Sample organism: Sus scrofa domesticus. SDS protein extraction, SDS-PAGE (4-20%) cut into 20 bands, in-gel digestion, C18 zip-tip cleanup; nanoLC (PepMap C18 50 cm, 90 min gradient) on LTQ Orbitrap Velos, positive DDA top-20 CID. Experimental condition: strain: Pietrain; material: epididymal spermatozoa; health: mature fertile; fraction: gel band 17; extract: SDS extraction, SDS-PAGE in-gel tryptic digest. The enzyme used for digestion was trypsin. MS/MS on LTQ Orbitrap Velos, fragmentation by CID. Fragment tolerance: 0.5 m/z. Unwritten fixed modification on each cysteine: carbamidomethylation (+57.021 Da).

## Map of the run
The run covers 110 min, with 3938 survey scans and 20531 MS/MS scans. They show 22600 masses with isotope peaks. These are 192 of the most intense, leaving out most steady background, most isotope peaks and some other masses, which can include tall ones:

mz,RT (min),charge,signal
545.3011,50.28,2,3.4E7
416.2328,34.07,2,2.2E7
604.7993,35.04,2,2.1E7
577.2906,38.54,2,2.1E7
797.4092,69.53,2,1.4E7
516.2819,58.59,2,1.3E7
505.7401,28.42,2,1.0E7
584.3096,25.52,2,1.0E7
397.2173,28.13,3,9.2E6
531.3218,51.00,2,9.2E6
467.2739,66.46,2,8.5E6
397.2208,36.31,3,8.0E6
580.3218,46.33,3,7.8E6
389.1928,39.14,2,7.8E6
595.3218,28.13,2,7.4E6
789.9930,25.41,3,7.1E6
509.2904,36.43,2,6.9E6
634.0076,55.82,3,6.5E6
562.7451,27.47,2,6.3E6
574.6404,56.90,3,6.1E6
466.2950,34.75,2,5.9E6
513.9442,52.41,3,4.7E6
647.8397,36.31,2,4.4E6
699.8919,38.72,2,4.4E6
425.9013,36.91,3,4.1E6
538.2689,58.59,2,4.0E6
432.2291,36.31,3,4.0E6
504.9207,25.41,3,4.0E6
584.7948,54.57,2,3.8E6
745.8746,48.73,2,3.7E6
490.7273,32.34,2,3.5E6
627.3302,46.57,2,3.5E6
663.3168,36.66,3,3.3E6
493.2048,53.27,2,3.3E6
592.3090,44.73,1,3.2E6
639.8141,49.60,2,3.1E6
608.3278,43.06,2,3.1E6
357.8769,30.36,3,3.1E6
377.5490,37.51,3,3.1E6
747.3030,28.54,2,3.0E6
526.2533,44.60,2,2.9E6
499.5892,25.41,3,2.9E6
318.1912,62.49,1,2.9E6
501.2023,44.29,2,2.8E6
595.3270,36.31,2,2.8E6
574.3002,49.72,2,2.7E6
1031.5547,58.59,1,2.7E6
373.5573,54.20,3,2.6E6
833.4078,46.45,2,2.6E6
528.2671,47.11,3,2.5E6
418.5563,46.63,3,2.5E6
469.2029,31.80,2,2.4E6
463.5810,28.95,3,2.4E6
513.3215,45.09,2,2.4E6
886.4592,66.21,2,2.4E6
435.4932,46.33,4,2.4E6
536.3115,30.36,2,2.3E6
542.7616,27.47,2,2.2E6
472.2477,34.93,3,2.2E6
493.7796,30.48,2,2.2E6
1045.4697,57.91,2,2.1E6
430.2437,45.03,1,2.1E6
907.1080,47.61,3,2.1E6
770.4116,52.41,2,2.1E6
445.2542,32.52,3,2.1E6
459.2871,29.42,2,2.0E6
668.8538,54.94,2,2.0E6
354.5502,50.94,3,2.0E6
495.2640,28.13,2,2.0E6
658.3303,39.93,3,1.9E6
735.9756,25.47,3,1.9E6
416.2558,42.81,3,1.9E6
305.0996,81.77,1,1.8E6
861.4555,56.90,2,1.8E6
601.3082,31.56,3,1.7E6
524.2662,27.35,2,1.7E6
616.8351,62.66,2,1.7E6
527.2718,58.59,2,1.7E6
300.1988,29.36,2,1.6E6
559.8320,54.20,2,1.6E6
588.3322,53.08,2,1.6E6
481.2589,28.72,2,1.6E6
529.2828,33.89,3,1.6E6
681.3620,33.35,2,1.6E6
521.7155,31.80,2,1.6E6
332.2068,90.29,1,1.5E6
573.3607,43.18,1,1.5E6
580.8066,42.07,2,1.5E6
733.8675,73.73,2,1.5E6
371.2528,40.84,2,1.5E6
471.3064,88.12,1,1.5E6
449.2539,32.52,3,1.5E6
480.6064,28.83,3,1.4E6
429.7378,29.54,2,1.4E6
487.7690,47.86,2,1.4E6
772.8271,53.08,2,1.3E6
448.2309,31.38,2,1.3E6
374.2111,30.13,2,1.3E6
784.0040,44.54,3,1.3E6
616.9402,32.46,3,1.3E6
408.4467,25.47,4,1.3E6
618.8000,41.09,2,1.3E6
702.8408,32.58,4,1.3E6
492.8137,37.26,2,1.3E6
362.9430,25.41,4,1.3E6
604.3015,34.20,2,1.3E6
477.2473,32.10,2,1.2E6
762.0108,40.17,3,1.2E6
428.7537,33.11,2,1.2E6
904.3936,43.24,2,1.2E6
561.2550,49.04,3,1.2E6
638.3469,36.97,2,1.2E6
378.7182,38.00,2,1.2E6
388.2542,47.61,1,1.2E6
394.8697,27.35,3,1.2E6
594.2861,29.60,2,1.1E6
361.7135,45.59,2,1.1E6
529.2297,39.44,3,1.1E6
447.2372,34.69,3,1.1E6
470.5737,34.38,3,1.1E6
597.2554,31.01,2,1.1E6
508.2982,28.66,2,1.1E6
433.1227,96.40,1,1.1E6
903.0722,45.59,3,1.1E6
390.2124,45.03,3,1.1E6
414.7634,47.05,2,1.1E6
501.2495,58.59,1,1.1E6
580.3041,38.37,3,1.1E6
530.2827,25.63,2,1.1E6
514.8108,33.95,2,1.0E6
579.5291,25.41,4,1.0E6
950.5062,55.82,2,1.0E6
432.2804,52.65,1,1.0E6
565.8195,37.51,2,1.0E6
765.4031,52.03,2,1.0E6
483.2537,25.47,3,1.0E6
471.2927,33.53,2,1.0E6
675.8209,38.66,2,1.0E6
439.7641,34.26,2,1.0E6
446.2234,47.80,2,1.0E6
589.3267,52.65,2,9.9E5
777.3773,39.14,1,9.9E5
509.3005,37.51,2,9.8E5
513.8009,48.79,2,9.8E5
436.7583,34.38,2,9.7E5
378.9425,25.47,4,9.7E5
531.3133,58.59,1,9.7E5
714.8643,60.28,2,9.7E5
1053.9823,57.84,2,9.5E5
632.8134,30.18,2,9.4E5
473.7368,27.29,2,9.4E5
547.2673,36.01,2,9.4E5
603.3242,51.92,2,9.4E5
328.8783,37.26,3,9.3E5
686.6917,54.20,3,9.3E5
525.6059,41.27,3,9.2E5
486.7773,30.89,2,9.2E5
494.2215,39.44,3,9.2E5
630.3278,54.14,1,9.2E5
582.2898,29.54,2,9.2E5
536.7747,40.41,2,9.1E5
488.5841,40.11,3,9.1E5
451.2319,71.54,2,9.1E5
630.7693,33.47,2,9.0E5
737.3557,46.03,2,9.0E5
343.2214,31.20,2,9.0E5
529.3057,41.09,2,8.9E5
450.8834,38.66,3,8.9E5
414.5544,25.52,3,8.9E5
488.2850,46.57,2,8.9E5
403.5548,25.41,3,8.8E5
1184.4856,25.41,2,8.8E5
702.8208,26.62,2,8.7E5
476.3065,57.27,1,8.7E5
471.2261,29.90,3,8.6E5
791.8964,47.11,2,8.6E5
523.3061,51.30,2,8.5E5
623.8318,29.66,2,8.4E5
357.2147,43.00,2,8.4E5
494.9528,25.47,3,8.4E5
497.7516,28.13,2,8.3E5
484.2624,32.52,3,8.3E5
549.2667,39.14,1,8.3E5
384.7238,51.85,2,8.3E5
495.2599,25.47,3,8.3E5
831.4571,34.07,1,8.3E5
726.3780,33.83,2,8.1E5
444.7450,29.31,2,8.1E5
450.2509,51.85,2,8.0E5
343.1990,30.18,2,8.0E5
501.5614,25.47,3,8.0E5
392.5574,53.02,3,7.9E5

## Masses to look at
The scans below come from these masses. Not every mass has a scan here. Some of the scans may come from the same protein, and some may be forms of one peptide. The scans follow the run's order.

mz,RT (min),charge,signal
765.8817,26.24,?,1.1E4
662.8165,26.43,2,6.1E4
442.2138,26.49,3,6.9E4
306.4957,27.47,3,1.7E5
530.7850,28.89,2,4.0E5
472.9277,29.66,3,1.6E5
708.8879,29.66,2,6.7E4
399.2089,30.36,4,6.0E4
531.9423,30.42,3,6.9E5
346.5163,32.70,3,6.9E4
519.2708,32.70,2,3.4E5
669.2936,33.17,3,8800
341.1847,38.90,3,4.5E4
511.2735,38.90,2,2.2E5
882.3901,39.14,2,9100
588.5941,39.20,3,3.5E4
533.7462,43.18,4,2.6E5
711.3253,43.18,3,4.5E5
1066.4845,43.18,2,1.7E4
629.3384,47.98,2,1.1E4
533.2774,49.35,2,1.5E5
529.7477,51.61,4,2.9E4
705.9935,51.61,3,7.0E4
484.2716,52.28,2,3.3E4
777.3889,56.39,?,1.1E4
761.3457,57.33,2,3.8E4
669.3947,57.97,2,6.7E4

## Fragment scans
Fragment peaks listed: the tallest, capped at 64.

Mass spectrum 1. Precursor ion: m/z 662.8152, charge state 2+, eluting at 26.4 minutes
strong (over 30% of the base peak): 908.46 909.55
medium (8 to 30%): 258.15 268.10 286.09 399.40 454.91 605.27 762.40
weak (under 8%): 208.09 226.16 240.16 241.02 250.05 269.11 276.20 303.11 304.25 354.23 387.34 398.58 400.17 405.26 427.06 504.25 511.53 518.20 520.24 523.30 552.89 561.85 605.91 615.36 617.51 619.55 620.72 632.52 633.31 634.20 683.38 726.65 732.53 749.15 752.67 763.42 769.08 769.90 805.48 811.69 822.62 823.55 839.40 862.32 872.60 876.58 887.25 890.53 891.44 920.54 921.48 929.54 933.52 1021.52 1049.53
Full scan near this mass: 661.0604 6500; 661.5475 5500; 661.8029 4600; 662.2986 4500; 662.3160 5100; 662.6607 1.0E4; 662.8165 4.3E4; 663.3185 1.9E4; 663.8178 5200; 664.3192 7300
Labelled peaks: 405.26 [y3 +EEK] | 520.24 [y4 +D] | 683.38 [y5 +Y] | 908.46 [y7 +PK] | 454.91 [y7(2+)] | 561.85 [y9(2+) +TI] | 605.27 [y10(2+) +S] | 304.25 [b3 +DST] | 805.48 [b7] | 1049.53 [b9 +DE] | 258.15 [y2-H2O] | 890.53 [y7-H2O] | 286.09 [b3-H2O] | 399.40 [b4-H2O] | 909.55 [y7 iso1]
Proposed peptide: DSTIPKYDEEK
Confidence: 0.99
Protein: Cylicin N-terminal domain-containing protein (A0A8D1BR30)

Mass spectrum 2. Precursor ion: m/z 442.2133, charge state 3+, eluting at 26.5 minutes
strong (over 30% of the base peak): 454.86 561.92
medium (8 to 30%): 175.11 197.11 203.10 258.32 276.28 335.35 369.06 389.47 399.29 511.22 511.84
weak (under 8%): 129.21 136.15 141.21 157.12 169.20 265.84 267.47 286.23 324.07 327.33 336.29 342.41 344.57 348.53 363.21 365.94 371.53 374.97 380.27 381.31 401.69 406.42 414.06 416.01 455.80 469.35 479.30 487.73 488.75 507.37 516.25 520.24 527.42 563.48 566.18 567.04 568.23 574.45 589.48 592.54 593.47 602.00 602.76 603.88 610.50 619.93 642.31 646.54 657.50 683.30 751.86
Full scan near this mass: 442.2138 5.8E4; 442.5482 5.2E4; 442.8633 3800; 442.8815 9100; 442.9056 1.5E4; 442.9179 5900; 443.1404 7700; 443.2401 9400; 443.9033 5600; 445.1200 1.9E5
Same neutral mass as scan 1, in a different charge state and at about the same time. The peaks in common include scan 1's y4, y5, y7(2+) and y9(2+).
Labelled peaks: 276.28 [y2 +EK] | 520.24 [y4 +DE] | 683.30 [y5 +Y] | 454.86 [y7(2+) +PK] | 511.22 [y8(2+) +I] | 561.92 [y9(2+) +T] | 203.10 [b2 +DS] | 642.31 [b6] | 335.35 [y8-H2O(3+)] | 369.06 [y9-H2O(3+)] | 399.29 [b4-H2O] | 175.11 [a2] | 136.15 [immonium Y]
Proposed peptide: DSTIPKYDEEK
Confidence: 0.99
Protein: Cylicin N-terminal domain-containing protein (A0A8D1BR30)

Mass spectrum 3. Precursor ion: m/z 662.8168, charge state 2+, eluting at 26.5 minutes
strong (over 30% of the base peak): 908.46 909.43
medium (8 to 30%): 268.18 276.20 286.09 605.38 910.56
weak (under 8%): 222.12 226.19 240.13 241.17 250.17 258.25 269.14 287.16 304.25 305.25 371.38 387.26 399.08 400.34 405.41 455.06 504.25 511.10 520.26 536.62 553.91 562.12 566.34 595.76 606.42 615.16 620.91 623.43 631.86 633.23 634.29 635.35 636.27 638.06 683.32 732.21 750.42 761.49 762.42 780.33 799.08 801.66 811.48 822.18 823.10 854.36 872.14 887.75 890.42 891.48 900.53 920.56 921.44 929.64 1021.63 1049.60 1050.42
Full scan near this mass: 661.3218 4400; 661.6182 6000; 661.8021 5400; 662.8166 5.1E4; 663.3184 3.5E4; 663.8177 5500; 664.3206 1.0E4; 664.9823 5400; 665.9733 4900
The same precursor as scan 1 and at about the same time. Shared peaks include that scan's b3, b9, y3, y4, y5, y7 and y10(2+).
Labelled peaks: 405.41 [y3 +EEK] | 520.26 [y4 +D] | 683.32 [y5 +Y] | 811.48 [y6 +K] | 908.46 [y7 +P] | 605.38 [y10(2+) +STI] | 304.25 [b3 +DST] | 920.56 [b8] | 1049.60 [b9 +E] | 258.25 [y2-H2O] | 387.26 [y3-H2O] | 286.09 [b3-H2O] | 276.20 [a3 or y2] | 909.43 [y7 iso1] | 921.44 [b8 iso1] | 1050.42 [b9 iso1]
Proposed peptide: DSTIPKYDEEK
Confidence: 0.99
Protein: Cylicin N-terminal domain-containing protein (A0A8D1BR30)

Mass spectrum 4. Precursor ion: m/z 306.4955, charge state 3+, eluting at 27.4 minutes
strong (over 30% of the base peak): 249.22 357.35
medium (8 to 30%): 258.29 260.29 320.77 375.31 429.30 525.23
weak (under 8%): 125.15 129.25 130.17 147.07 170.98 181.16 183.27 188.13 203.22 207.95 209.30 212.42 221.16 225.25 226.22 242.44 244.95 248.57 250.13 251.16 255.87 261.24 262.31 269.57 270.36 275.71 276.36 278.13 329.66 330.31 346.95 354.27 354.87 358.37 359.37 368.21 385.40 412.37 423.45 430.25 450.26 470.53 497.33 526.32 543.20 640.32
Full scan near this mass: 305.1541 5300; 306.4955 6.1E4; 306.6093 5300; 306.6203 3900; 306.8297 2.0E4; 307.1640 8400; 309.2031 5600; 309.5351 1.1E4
Labelled peaks: 147.07 [y1 +K] | 260.29 [y2 +L] | 375.31 [y3 +D] | 329.66 [b5(2+)] | 129.25 [y1-H2O] | 357.35 [y3-H2O] | 249.22 [b2-H2O] | 525.23 [b4-H2O] | 320.77 [b5-H2O(2+)] | 358.37 [y3-H2O iso1]
Proposed peptide: EHYIDLK
Confidence: 0.70
Protein: Nucleoside diphosphate kinase B (NME2, Q2EN76) (or a close relative), if the peptide is right

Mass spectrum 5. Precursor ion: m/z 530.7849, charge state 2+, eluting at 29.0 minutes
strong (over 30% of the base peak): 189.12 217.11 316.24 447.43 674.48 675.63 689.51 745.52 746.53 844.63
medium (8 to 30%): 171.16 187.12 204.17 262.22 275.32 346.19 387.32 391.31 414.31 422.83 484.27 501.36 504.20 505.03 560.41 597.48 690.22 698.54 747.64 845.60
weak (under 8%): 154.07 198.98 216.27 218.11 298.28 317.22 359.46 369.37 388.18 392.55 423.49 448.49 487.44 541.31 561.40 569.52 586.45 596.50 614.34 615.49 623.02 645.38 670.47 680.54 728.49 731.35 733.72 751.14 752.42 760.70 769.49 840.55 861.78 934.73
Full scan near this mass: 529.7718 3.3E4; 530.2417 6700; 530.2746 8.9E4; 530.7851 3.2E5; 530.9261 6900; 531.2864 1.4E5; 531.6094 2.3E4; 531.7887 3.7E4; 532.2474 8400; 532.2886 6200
Labelled peaks: 204.17 [y2 +GK] | 275.32 [y3 +A] | 346.19 [y4 +A] | 447.43 [y5 +T] | 560.41 [y6 +L] | 674.48 [y7 +N] | 745.52 [y8 +A] | 844.63 [y9 +V] | 422.83 [y9(2+)] | 487.44 [y10(2+) +E] | 217.11 [b2 +SE] | 316.24 [b3 +V] | 387.32 [b4 +A] | 501.36 [b5 +N] | 614.34 [b6 +L] | 187.12 [y2-NH3] | 728.49 [y8-NH3] | 298.28 [b3-H2O] | 369.37 [b4-H2O] | 484.27 [b5-NH3] | 596.50 [b6-H2O] | 769.49 [b8-NH3] | 840.55 [b9-NH3] | 189.12 [a2] | 586.45 [a6] | 388.18 [b4 iso1] | 448.49 [y5 iso1] | 561.40 [y6 iso1] | 675.63 [y7 iso1] | 746.53 [y8 iso1] | 845.60 [y9 iso1]
Proposed peptide: SEVANLTAAGK
Confidence: 0.99
Protein: ATP synthase subunit gamma (ATP5C1, A0A0B8RW24)

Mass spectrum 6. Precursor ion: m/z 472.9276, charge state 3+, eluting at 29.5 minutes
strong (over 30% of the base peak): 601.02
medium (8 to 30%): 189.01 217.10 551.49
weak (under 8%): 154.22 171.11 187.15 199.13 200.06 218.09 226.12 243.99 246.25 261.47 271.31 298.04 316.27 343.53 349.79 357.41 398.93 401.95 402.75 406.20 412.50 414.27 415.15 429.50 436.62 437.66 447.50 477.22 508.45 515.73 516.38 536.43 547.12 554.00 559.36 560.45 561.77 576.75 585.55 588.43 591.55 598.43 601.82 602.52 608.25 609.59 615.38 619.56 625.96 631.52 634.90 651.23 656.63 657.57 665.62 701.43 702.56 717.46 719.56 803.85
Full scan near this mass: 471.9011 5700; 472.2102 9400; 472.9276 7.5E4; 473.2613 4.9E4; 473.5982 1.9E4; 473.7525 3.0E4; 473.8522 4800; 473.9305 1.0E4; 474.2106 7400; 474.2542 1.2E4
Against scan 5, the neutral mass is about 356.21 Da heavier. The peaks in common include that scan's b2 and b3. Moved by the same mass, divided by the ion's charge: scan 5's y2 to 560.45 (y5 here), y9(2+) to 601.02 (y12(2+) here), y10(2+) to 665.62 (y13(2+) here).
Labelled peaks: 246.25 [y2 +VK] | 560.45 [y5 +GKE] | 551.49 [y11(2+)] | 601.02 [y12(2+) +V] | 665.62 [y13(2+) +E] | 217.10 [b2 +SE] | 316.27 [b3 +V] | 429.50 [b9(2+)] | 357.41 [y3-H2O]
Proposed peptide: SEVANLTAAGKEVK
Confidence: 0.99
Protein: ATP synthase subunit gamma (ATP5C1, A0A0B8RW24)

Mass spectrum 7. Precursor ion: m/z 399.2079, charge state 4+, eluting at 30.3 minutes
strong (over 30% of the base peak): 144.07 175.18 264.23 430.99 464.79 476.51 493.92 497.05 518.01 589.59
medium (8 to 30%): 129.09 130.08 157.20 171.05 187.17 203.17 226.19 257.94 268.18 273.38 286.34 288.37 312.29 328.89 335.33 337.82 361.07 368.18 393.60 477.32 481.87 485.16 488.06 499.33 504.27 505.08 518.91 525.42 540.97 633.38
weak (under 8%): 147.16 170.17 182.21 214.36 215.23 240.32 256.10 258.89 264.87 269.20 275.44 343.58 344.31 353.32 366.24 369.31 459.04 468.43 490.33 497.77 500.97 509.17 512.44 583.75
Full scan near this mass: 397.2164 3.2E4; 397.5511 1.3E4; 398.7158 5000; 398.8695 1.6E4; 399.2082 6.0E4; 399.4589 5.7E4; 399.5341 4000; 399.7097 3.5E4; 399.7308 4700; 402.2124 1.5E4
Labelled peaks: 175.18 [y1 +R] | 288.37 [y2 +L] | 273.38 [y4(2+) +EK] | 337.82 [y5(2+) +E] | 264.23 [y6(3+) +D] | 476.51 [y7(2+) +Y] | 540.97 [y8(2+) +K] | 361.07 [y8(3+)] | 430.99 [y10(3+) +IP] | 464.79 [y11(3+) +T] | 493.92 [y12(3+) +S] | 203.17 [b2 +DS] | 525.42 [b9(2+)] | 157.20 [y1-H2O] | 589.59 [y9(2+) or b10(2+)]
Proposed peptide: DSTIPKYDEEKLR
Confidence: 0.99
Protein: Cylicin N-terminal domain-containing protein (A0A8D1BR30)

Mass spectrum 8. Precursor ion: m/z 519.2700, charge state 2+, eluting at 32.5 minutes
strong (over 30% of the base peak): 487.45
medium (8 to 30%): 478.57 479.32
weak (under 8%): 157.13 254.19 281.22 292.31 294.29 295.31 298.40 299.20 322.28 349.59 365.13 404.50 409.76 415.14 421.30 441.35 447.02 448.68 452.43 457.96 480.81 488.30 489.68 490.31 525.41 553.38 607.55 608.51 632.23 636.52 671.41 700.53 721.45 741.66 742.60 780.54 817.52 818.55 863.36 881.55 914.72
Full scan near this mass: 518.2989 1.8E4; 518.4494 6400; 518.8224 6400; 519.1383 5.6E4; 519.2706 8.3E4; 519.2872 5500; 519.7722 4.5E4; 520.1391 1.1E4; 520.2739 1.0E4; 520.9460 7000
Labelled peaks: 881.55 [y6] | 525.41 [a4]
Proposed peptide: RPLWM[Oxidation]YR
Confidence: 0.90
Protein: Cylicin N-terminal domain-containing protein (A0A8D1BR30)

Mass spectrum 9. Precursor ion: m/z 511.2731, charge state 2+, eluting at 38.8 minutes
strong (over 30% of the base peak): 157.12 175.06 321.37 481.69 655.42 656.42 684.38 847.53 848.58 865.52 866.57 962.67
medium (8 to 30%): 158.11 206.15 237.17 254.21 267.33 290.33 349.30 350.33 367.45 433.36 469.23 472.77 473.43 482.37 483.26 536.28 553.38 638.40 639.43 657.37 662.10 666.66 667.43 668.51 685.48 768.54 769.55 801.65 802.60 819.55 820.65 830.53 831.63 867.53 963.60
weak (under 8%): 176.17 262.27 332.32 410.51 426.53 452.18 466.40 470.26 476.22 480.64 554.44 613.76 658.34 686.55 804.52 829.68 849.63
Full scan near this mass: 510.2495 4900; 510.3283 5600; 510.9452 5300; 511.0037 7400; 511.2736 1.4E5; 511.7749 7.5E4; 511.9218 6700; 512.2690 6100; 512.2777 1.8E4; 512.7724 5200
Labelled peaks: 175.06 [y1 +R] | 469.23 [y3 +MY] | 655.42 [y4 +W] | 768.54 [y5 +L] | 865.52 [y6 +P] | 433.36 [y6(2+)] | 254.21 [b2 +RP] | 367.45 [b3 +L] | 553.38 [b4 +W] | 684.38 [b5 +M] | 847.53 [b6 +Y] | 157.12 [y1-H2O] | 452.18 [y3-NH3] | 237.17 [b2-NH3] | 349.30 [b3-H2O] | 536.28 [b4-NH3] | 667.43 [b5-NH3] | 830.53 [b6-NH3] | 819.55 [a6] | 554.44 [b4 iso1] | 685.48 [b5 iso1] | 831.63 [b6-NH3 iso1] | 866.57 [y6 iso1]
Proposed peptide: RPLWMYR
Confidence: 0.99
Protein: Cylicin N-terminal domain-containing protein (A0A8D1BR30)

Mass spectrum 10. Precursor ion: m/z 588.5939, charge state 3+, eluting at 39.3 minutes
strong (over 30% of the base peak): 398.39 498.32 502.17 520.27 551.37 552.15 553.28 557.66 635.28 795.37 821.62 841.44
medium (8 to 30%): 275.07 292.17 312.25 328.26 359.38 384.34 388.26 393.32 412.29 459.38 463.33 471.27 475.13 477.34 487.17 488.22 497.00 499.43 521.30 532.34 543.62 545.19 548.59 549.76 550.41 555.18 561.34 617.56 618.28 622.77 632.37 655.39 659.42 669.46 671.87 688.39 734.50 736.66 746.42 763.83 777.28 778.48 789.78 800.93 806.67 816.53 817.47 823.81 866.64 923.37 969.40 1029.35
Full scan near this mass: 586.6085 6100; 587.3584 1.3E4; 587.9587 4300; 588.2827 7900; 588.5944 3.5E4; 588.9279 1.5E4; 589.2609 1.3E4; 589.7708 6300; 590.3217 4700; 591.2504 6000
Labelled peaks: 463.33 [y5] | 520.27 [y6 +G] | 635.28 [y7 +D] | 795.37 [y8 +C] | 398.39 [y8(2+)] | 923.37 [y10 +GA] | 555.18 [y11(2+) +W] | 292.17 [b2 +YK] | 655.39 [b5 +FES] | 328.26 [b5(2+)] | 841.44 [b6 +W] | 969.40 [b8 +GA] | 622.77 [b10(2+) +CD] | 388.26 [y4-H2O] | 618.28 [y7-NH3]
Proposed peptide: YKFESWGACDGGTGTK
Confidence: 0.99
Protein: Midkine (MDK, A0A8D1ULG8)

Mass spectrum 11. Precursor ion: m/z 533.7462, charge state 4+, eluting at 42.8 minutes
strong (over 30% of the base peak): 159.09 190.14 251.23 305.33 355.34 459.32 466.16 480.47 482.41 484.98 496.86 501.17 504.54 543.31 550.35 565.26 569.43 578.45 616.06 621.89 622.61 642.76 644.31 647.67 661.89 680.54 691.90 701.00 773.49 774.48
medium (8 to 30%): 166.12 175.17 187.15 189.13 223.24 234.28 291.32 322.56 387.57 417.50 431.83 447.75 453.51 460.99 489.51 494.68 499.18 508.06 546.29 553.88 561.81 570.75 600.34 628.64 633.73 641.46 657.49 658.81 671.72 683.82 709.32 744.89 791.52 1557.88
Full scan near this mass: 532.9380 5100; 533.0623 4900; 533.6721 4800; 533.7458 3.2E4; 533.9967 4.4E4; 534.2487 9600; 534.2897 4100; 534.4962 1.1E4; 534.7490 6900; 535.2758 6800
Labelled peaks: 189.13 [y2 +LG] | 543.31 [y5 +GCH] | 644.31 [y6 +T] | 791.52 [y7 +M[Oxidation]] | 489.51 [y8(2+) +W] | 570.75 [y9(2+) +Y] | 251.23 [b2 +LH] | 482.41 [b4 +CA] | 453.51 [b8(2+)] | 496.86 [b9(2+) +S] | 578.45 [b10(2+) +Y] | 671.72 [b11(2+) +W] | 744.89 [b12(2+) +M[Oxidation]] | 561.81 [y9-H2O(2+)] | 223.24 [a2] | 159.09 [immonium W]
Proposed peptide: LHCAGRPLSYWM[Oxidation]TGCHLG
Confidence: 0.99
Protein: Lysozyme like 6 (LYZL6, A0A8D0MBH6)

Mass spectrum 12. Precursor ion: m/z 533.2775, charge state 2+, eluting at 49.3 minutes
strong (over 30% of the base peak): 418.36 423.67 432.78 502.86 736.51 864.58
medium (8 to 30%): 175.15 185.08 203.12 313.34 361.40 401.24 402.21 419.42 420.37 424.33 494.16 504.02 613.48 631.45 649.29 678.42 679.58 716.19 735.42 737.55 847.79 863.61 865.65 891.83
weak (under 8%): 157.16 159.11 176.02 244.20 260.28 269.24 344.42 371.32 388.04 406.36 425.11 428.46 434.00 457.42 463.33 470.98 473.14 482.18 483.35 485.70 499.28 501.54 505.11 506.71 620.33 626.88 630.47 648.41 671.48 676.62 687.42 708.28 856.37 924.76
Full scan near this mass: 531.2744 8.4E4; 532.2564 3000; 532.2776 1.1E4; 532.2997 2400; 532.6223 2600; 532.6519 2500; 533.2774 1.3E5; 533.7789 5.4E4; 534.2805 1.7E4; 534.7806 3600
Labelled peaks: 361.40 [y2 +WR] | 418.36 [y3 +G] | 678.42 [y5 +FI] | 735.42 [y6 +G] | 863.61 [y7 +Q] | 203.12 [b2 +TT] | 648.41 [b6] | 157.16 [y1-H2O] | 401.24 [y3-NH3] | 185.08 [b2-H2O] | 630.47 [b6-H2O] | 687.42 [b7-H2O] | 175.15 [y1 or a2] | 159.11 [immonium W] | 419.42 [y3 iso1]
Proposed peptide: TTQGFIGWR
Confidence: 0.98
Protein: Orthologue of H. sapiens chromosome 20 open reading frame 85 (C20orf85) (C17H20orf85, A5GFM8)

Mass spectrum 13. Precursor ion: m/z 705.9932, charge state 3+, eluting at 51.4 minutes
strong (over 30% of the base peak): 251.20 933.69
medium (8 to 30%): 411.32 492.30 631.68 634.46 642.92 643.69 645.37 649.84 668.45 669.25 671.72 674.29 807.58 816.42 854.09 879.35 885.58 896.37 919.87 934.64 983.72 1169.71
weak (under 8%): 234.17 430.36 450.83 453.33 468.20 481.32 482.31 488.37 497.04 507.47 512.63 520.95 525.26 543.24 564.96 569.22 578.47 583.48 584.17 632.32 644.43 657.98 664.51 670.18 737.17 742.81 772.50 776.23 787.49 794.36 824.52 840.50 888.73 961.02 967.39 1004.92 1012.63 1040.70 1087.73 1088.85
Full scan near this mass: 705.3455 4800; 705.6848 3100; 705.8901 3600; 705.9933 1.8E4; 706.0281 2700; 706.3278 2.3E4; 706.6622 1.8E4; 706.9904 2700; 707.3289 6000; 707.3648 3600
Relative to scan 11, the neutral mass is about 16.00 Da lighter. The peaks in common include scan 11's b2, b8(2+), b9(2+), b10(2+), b11(2+), y5 and y6. Shifted by that mass, divided by the ion's charge: that scan's y8(2+) to 481.32.
Labelled peaks: 543.24 [y5] | 644.43 [y6 +T] | 481.32 [y8(2+) +WM] | 933.69 [y16(2+)] | 668.45 [y17(3+) +H] | 251.20 [b2 +LH] | 411.32 [b3 +C] | 453.33 [b8(2+)] | 497.04 [b9(2+) +S] | 578.47 [b10(2+) +Y] | 671.72 [b11(2+) +W] | 787.49 [b13(2+) +MT] | 896.37 [b15(2+) +GC] | 468.20 [y4-H2O]
Proposed peptide: LHCAGRPLSYWMTGCHLG
Confidence: 0.99
Protein: Lysozyme like 6 (LYZL6, A0A8D0MBH6)

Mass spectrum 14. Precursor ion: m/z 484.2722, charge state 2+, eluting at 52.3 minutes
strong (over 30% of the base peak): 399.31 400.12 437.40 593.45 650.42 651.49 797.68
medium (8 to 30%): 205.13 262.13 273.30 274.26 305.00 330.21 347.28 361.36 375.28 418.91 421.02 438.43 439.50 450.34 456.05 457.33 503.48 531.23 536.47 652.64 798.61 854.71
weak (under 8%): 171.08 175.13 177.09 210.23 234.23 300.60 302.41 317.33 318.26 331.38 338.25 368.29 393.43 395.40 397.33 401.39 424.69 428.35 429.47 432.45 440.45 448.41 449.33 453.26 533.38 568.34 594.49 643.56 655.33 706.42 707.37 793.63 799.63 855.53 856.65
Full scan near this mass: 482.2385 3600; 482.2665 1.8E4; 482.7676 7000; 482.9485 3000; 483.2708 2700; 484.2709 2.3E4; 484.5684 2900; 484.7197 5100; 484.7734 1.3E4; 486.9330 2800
Labelled peaks: 175.13 [y1 +R] | 274.26 [y2 +V] | 437.40 [y3 +Y] | 536.47 [y4 +V] | 593.45 [y5 +G] | 650.42 [y6 +G] | 797.68 [y7 +F] | 399.31 [y7(2+)] | 318.26 [b3 +LGF] | 375.28 [b4 +G] | 432.45 [b5 +G] | 793.63 [b8 +VYV] | 347.28 [a4] | 438.43 [y3 iso1] | 594.49 [y5 iso1] | 651.49 [y6 iso1] | 798.61 [y7 iso1]
Proposed peptide: LGFGGVYVR
Confidence: 0.99
Protein: Isobutyryl-CoA dehydrogenase, mitochondrial (ACAD8, A0A8D1AWR9)

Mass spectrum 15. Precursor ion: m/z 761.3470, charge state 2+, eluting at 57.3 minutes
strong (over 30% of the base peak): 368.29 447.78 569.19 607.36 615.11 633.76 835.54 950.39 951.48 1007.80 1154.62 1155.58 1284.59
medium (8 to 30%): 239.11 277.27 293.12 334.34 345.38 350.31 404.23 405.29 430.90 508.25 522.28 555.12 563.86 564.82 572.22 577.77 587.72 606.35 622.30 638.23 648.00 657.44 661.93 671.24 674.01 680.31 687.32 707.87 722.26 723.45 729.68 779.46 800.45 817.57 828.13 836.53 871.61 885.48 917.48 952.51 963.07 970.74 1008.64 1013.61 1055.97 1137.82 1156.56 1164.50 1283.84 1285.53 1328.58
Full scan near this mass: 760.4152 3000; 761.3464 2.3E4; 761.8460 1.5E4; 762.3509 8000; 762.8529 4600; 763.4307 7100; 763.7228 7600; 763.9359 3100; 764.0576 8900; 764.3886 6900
Labelled peaks: 239.11 [y2 +GY] | 368.29 [y3 +E] | 572.22 [y5 +GF] | 687.32 [y6 +D] | 800.45 [y7 +L] | 350.31 [b3 +VLH] | 607.36 [b5 +QE] | 722.26 [b6 +D] | 835.54 [b7 +L] | 950.39 [b8 +D] | 1007.80 [b9 +G] | 1154.62 [b10 +F] | 1283.84 [b11 +E] | 817.57 [b7-H2O] | 836.53 [b7 iso1] | 951.48 [b8 iso1] | 1008.64 [b9 iso1] | 1155.58 [b10 iso1]
Proposed peptide: VLHQEDLDGFEGY
Confidence: 0.99
Protein: Lysozyme like 6 (LYZL6, A0A8D0MBH6)

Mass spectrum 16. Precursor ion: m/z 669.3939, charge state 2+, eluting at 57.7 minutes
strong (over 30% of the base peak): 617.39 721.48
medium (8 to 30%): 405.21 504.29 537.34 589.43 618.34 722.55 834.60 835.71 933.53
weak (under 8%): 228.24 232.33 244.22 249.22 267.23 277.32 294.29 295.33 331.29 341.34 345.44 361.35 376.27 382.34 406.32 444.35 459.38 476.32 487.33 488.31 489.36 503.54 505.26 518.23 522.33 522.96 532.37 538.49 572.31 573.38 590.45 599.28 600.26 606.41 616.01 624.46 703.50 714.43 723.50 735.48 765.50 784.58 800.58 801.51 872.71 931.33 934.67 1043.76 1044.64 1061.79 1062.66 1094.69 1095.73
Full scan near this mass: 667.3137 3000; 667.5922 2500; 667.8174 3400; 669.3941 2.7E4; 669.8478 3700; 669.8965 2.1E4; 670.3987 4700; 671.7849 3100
Labelled peaks: 244.22 [y2 +PK] | 537.34 [y5 +PPV] | 624.46 [y6 +S] | 721.48 [y7 +P] | 361.35 [y7(2+)] | 834.60 [y8 +L] | 933.53 [y9 +V] | 1061.79 [y10 +Q] | 277.32 [b2 +YI] | 405.21 [b3 +Q] | 504.29 [b4 +V] | 617.39 [b5 +L] | 714.43 [b6 +P] | 801.51 [b7 +S] | 1094.69 [b10 +PPV] | 606.41 [y6-H2O] | 703.50 [y7-H2O] | 1043.76 [y10-H2O] | 487.33 [b4-NH3] | 249.22 [a2] | 476.32 [a4] | 589.43 [a5] | 406.32 [b3 iso1] | 505.26 [b4 iso1] | 538.49 [y5 iso1] | 618.34 [b5 iso1] | 722.55 [y7 iso1] | 835.71 [y8 iso1] | 934.67 [y9 iso1] | 1062.66 [y10 iso1] | 1095.73 [b10 iso1]
Proposed peptide: YIQVLPSPPVPK
Confidence: 0.99
Protein: Orthologue of H. sapiens chromosome 20 open reading frame 85 (C20orf85) (C17H20orf85, A5GFM8)

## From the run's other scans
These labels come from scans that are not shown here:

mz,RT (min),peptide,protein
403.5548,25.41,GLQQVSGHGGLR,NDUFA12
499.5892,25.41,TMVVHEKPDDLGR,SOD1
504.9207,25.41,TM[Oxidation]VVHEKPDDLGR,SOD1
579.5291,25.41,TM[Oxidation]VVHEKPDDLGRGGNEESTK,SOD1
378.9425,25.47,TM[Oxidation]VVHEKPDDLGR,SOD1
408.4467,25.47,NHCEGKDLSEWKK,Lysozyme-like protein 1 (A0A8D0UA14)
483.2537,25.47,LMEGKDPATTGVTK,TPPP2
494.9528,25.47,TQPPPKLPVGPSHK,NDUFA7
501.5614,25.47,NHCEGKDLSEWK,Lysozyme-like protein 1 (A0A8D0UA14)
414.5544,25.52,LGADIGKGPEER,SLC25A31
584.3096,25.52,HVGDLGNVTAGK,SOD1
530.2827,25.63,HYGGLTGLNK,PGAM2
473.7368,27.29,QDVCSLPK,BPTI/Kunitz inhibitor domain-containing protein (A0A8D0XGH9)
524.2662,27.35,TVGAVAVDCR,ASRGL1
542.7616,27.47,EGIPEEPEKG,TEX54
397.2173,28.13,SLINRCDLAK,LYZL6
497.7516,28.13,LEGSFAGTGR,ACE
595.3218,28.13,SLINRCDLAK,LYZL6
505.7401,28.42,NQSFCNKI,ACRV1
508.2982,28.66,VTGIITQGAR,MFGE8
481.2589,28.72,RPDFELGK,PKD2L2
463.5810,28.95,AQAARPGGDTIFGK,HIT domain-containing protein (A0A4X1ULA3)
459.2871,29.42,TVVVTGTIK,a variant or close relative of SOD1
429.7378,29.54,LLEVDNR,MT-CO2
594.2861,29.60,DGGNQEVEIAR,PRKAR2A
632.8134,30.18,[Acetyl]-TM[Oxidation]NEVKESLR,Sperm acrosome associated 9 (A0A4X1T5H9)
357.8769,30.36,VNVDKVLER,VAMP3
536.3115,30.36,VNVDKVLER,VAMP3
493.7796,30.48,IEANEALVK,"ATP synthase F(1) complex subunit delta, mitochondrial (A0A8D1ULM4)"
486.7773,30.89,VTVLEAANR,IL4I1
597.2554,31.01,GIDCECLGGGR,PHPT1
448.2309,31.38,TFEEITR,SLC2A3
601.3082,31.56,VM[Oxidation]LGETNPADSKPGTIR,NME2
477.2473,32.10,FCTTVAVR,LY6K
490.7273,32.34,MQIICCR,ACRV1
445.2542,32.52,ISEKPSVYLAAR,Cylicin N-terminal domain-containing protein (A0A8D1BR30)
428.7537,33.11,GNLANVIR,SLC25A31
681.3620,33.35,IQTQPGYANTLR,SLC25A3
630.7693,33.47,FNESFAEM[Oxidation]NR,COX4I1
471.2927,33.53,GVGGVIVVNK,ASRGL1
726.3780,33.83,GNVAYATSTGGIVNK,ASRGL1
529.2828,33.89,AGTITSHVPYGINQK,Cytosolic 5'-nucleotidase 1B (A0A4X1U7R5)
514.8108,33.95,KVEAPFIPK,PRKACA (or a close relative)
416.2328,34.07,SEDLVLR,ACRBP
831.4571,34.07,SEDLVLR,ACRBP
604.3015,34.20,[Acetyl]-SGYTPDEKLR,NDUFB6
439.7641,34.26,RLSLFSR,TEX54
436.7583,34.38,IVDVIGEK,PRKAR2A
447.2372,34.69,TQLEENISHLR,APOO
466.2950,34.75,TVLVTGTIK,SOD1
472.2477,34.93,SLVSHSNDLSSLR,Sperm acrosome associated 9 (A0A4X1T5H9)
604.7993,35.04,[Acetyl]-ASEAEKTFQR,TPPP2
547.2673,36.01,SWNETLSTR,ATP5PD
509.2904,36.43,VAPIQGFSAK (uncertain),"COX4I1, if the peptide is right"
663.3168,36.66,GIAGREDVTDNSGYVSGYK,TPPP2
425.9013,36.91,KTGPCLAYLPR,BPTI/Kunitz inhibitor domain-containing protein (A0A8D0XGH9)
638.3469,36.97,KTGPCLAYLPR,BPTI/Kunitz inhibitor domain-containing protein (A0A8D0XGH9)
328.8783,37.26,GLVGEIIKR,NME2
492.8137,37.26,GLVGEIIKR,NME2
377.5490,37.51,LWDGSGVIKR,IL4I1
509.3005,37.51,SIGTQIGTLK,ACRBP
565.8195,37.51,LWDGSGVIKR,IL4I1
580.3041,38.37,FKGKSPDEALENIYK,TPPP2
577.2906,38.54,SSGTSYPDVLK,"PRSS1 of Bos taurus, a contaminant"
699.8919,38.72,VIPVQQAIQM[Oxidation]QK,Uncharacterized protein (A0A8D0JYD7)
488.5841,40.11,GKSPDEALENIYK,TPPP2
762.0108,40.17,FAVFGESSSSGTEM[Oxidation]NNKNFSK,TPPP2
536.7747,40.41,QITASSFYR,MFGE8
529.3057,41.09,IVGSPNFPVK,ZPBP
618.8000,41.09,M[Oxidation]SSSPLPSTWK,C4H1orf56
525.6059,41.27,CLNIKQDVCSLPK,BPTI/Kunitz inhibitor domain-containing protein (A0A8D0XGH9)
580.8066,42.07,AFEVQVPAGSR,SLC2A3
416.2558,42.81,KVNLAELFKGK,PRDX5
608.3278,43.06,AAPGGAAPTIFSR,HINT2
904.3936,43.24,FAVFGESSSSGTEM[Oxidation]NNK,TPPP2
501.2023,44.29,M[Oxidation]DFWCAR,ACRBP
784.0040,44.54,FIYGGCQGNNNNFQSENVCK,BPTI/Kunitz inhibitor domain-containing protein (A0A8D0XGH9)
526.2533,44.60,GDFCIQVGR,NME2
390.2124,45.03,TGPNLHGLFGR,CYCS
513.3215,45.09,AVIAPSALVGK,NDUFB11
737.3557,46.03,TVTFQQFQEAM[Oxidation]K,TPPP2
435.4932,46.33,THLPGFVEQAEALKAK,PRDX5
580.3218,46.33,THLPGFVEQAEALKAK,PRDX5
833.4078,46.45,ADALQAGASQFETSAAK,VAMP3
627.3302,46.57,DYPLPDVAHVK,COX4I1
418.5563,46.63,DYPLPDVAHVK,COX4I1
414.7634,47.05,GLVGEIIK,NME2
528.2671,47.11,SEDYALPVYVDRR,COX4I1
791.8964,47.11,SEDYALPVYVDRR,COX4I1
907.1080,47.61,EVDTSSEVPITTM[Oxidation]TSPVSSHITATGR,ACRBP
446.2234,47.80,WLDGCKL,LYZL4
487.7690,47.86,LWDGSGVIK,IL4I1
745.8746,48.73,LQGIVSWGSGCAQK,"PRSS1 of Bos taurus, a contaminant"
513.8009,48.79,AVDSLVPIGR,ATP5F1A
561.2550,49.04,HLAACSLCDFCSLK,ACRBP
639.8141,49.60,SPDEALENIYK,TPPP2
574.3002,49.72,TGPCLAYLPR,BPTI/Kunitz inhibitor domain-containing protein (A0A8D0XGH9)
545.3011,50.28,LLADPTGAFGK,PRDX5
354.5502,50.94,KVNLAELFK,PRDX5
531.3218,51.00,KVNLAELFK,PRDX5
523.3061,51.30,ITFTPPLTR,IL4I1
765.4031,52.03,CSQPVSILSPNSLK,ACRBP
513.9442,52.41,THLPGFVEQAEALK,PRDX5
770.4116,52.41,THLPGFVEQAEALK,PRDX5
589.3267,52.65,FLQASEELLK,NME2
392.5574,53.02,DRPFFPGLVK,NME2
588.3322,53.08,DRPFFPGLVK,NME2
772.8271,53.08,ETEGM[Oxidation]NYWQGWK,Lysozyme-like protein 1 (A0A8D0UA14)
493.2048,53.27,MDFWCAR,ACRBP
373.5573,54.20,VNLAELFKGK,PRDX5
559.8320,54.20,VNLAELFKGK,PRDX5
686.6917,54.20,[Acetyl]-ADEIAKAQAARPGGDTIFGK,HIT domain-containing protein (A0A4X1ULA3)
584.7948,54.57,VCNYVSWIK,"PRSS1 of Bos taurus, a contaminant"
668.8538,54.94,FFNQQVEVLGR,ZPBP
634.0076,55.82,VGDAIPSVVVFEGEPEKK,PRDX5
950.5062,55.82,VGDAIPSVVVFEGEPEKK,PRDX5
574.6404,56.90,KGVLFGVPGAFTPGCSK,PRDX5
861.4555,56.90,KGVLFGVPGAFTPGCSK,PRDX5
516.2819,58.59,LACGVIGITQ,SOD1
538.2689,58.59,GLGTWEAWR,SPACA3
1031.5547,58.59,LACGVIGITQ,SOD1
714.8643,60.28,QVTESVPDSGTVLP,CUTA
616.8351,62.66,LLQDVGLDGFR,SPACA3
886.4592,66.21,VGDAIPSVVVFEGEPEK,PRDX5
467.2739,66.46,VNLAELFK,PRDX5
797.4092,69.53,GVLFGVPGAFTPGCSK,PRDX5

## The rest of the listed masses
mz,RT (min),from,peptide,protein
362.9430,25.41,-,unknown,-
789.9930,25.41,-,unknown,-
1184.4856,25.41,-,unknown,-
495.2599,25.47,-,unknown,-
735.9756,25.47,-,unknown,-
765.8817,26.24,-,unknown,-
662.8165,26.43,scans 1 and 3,DSTIPKYDEEK,Cylicin N-terminal domain-containing protein (A0A8D1BR30)
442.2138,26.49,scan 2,DSTIPKYDEEK,Cylicin N-terminal domain-containing protein (A0A8D1BR30)
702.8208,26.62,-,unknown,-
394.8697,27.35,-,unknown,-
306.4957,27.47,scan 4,EHYIDLK (uncertain),"NME2 (or a close relative), if the peptide is right"
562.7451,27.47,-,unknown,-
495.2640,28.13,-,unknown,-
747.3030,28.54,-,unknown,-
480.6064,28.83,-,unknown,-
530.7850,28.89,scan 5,SEVANLTAAGK,ATP5C1
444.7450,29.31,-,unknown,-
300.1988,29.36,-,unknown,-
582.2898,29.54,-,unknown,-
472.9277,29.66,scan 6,SEVANLTAAGKEVK,ATP5C1
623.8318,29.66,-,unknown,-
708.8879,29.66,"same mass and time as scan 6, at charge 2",SEVANLTAAGKEVK,ATP5C1
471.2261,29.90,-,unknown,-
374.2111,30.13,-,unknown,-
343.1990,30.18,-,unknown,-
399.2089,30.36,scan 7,DSTIPKYDEEKLR,Cylicin N-terminal domain-containing protein (A0A8D1BR30)
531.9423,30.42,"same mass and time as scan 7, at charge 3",DSTIPKYDEEKLR,Cylicin N-terminal domain-containing protein (A0A8D1BR30)
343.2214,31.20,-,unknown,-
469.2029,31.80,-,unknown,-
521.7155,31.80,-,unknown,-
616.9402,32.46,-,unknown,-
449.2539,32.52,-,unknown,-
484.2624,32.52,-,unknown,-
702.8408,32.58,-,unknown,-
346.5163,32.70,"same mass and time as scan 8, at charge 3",RPLWM[Oxidation]YR,Cylicin N-terminal domain-containing protein (A0A8D1BR30)
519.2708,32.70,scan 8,RPLWM[Oxidation]YR,Cylicin N-terminal domain-containing protein (A0A8D1BR30)
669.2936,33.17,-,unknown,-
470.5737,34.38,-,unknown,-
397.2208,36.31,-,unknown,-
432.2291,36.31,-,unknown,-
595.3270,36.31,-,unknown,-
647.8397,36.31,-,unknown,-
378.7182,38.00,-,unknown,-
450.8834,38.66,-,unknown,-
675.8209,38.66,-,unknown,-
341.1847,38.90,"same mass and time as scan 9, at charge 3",RPLWMYR,Cylicin N-terminal domain-containing protein (A0A8D1BR30)
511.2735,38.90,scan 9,RPLWMYR,Cylicin N-terminal domain-containing protein (A0A8D1BR30)
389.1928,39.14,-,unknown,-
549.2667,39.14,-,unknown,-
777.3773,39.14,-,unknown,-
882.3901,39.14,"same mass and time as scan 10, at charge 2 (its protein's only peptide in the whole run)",YKFESWGACDGGTGTK,MDK (rests on one peptide)
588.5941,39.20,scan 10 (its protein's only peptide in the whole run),YKFESWGACDGGTGTK,MDK (rests on one peptide)
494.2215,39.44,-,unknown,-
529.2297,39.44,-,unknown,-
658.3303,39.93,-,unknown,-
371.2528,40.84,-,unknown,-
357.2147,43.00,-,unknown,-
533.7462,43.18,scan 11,LHCAGRPLSYWM[Oxidation]TGCHLG,LYZL6
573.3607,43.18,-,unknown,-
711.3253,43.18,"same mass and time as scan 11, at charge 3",LHCAGRPLSYWM[Oxidation]TGCHLG,LYZL6
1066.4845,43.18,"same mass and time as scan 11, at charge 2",LHCAGRPLSYWM[Oxidation]TGCHLG,LYZL6
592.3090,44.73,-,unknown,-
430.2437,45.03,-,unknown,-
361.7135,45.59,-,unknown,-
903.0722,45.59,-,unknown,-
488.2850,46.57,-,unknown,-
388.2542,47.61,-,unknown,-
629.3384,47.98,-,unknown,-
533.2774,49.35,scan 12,TTQGFIGWR,C17H20orf85
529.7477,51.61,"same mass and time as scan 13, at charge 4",LHCAGRPLSYWMTGCHLG,LYZL6
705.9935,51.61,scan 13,LHCAGRPLSYWMTGCHLG,LYZL6
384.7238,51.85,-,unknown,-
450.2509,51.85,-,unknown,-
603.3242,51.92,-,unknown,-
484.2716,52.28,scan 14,LGFGGVYVR,ACAD8
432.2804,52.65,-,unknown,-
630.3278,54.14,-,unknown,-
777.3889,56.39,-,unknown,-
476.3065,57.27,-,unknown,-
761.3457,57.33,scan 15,VLHQEDLDGFEGY,LYZL6
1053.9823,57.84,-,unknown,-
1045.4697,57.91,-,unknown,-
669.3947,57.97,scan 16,YIQVLPSPPVPK,C17H20orf85
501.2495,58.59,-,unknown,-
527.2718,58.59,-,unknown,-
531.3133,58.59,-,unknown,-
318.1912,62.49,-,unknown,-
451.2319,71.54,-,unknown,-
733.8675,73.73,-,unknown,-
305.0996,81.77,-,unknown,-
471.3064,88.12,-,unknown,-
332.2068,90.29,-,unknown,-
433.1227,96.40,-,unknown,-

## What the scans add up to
- Scans 1, 2, 3, 7, 8 and 9: 3 peptides of Cylicin N-terminal domain-containing protein (A0A8D1BR30). These scans cover residues 42-54 and 59-65 of its 586 residues.
- Scans 5 and 6: 2 peptides of ATP synthase subunit gamma (ATP5C1, A0A0B8RW24). These scans cover residues 116-129 of its 298 residues.
- Scans 11, 13 and 15: 2 peptides of Lysozyme like 6 (LYZL6, A0A8D0MBH6). These scans cover residues 30-42 and 131-148 of its 148 residues.
- Scans 12 and 16: 2 peptides of Orthologue of H. sapiens chromosome 20 open reading frame 85 (C20orf85) (C17H20orf85, A5GFM8). These scans cover residues 82-102 of its 137 residues.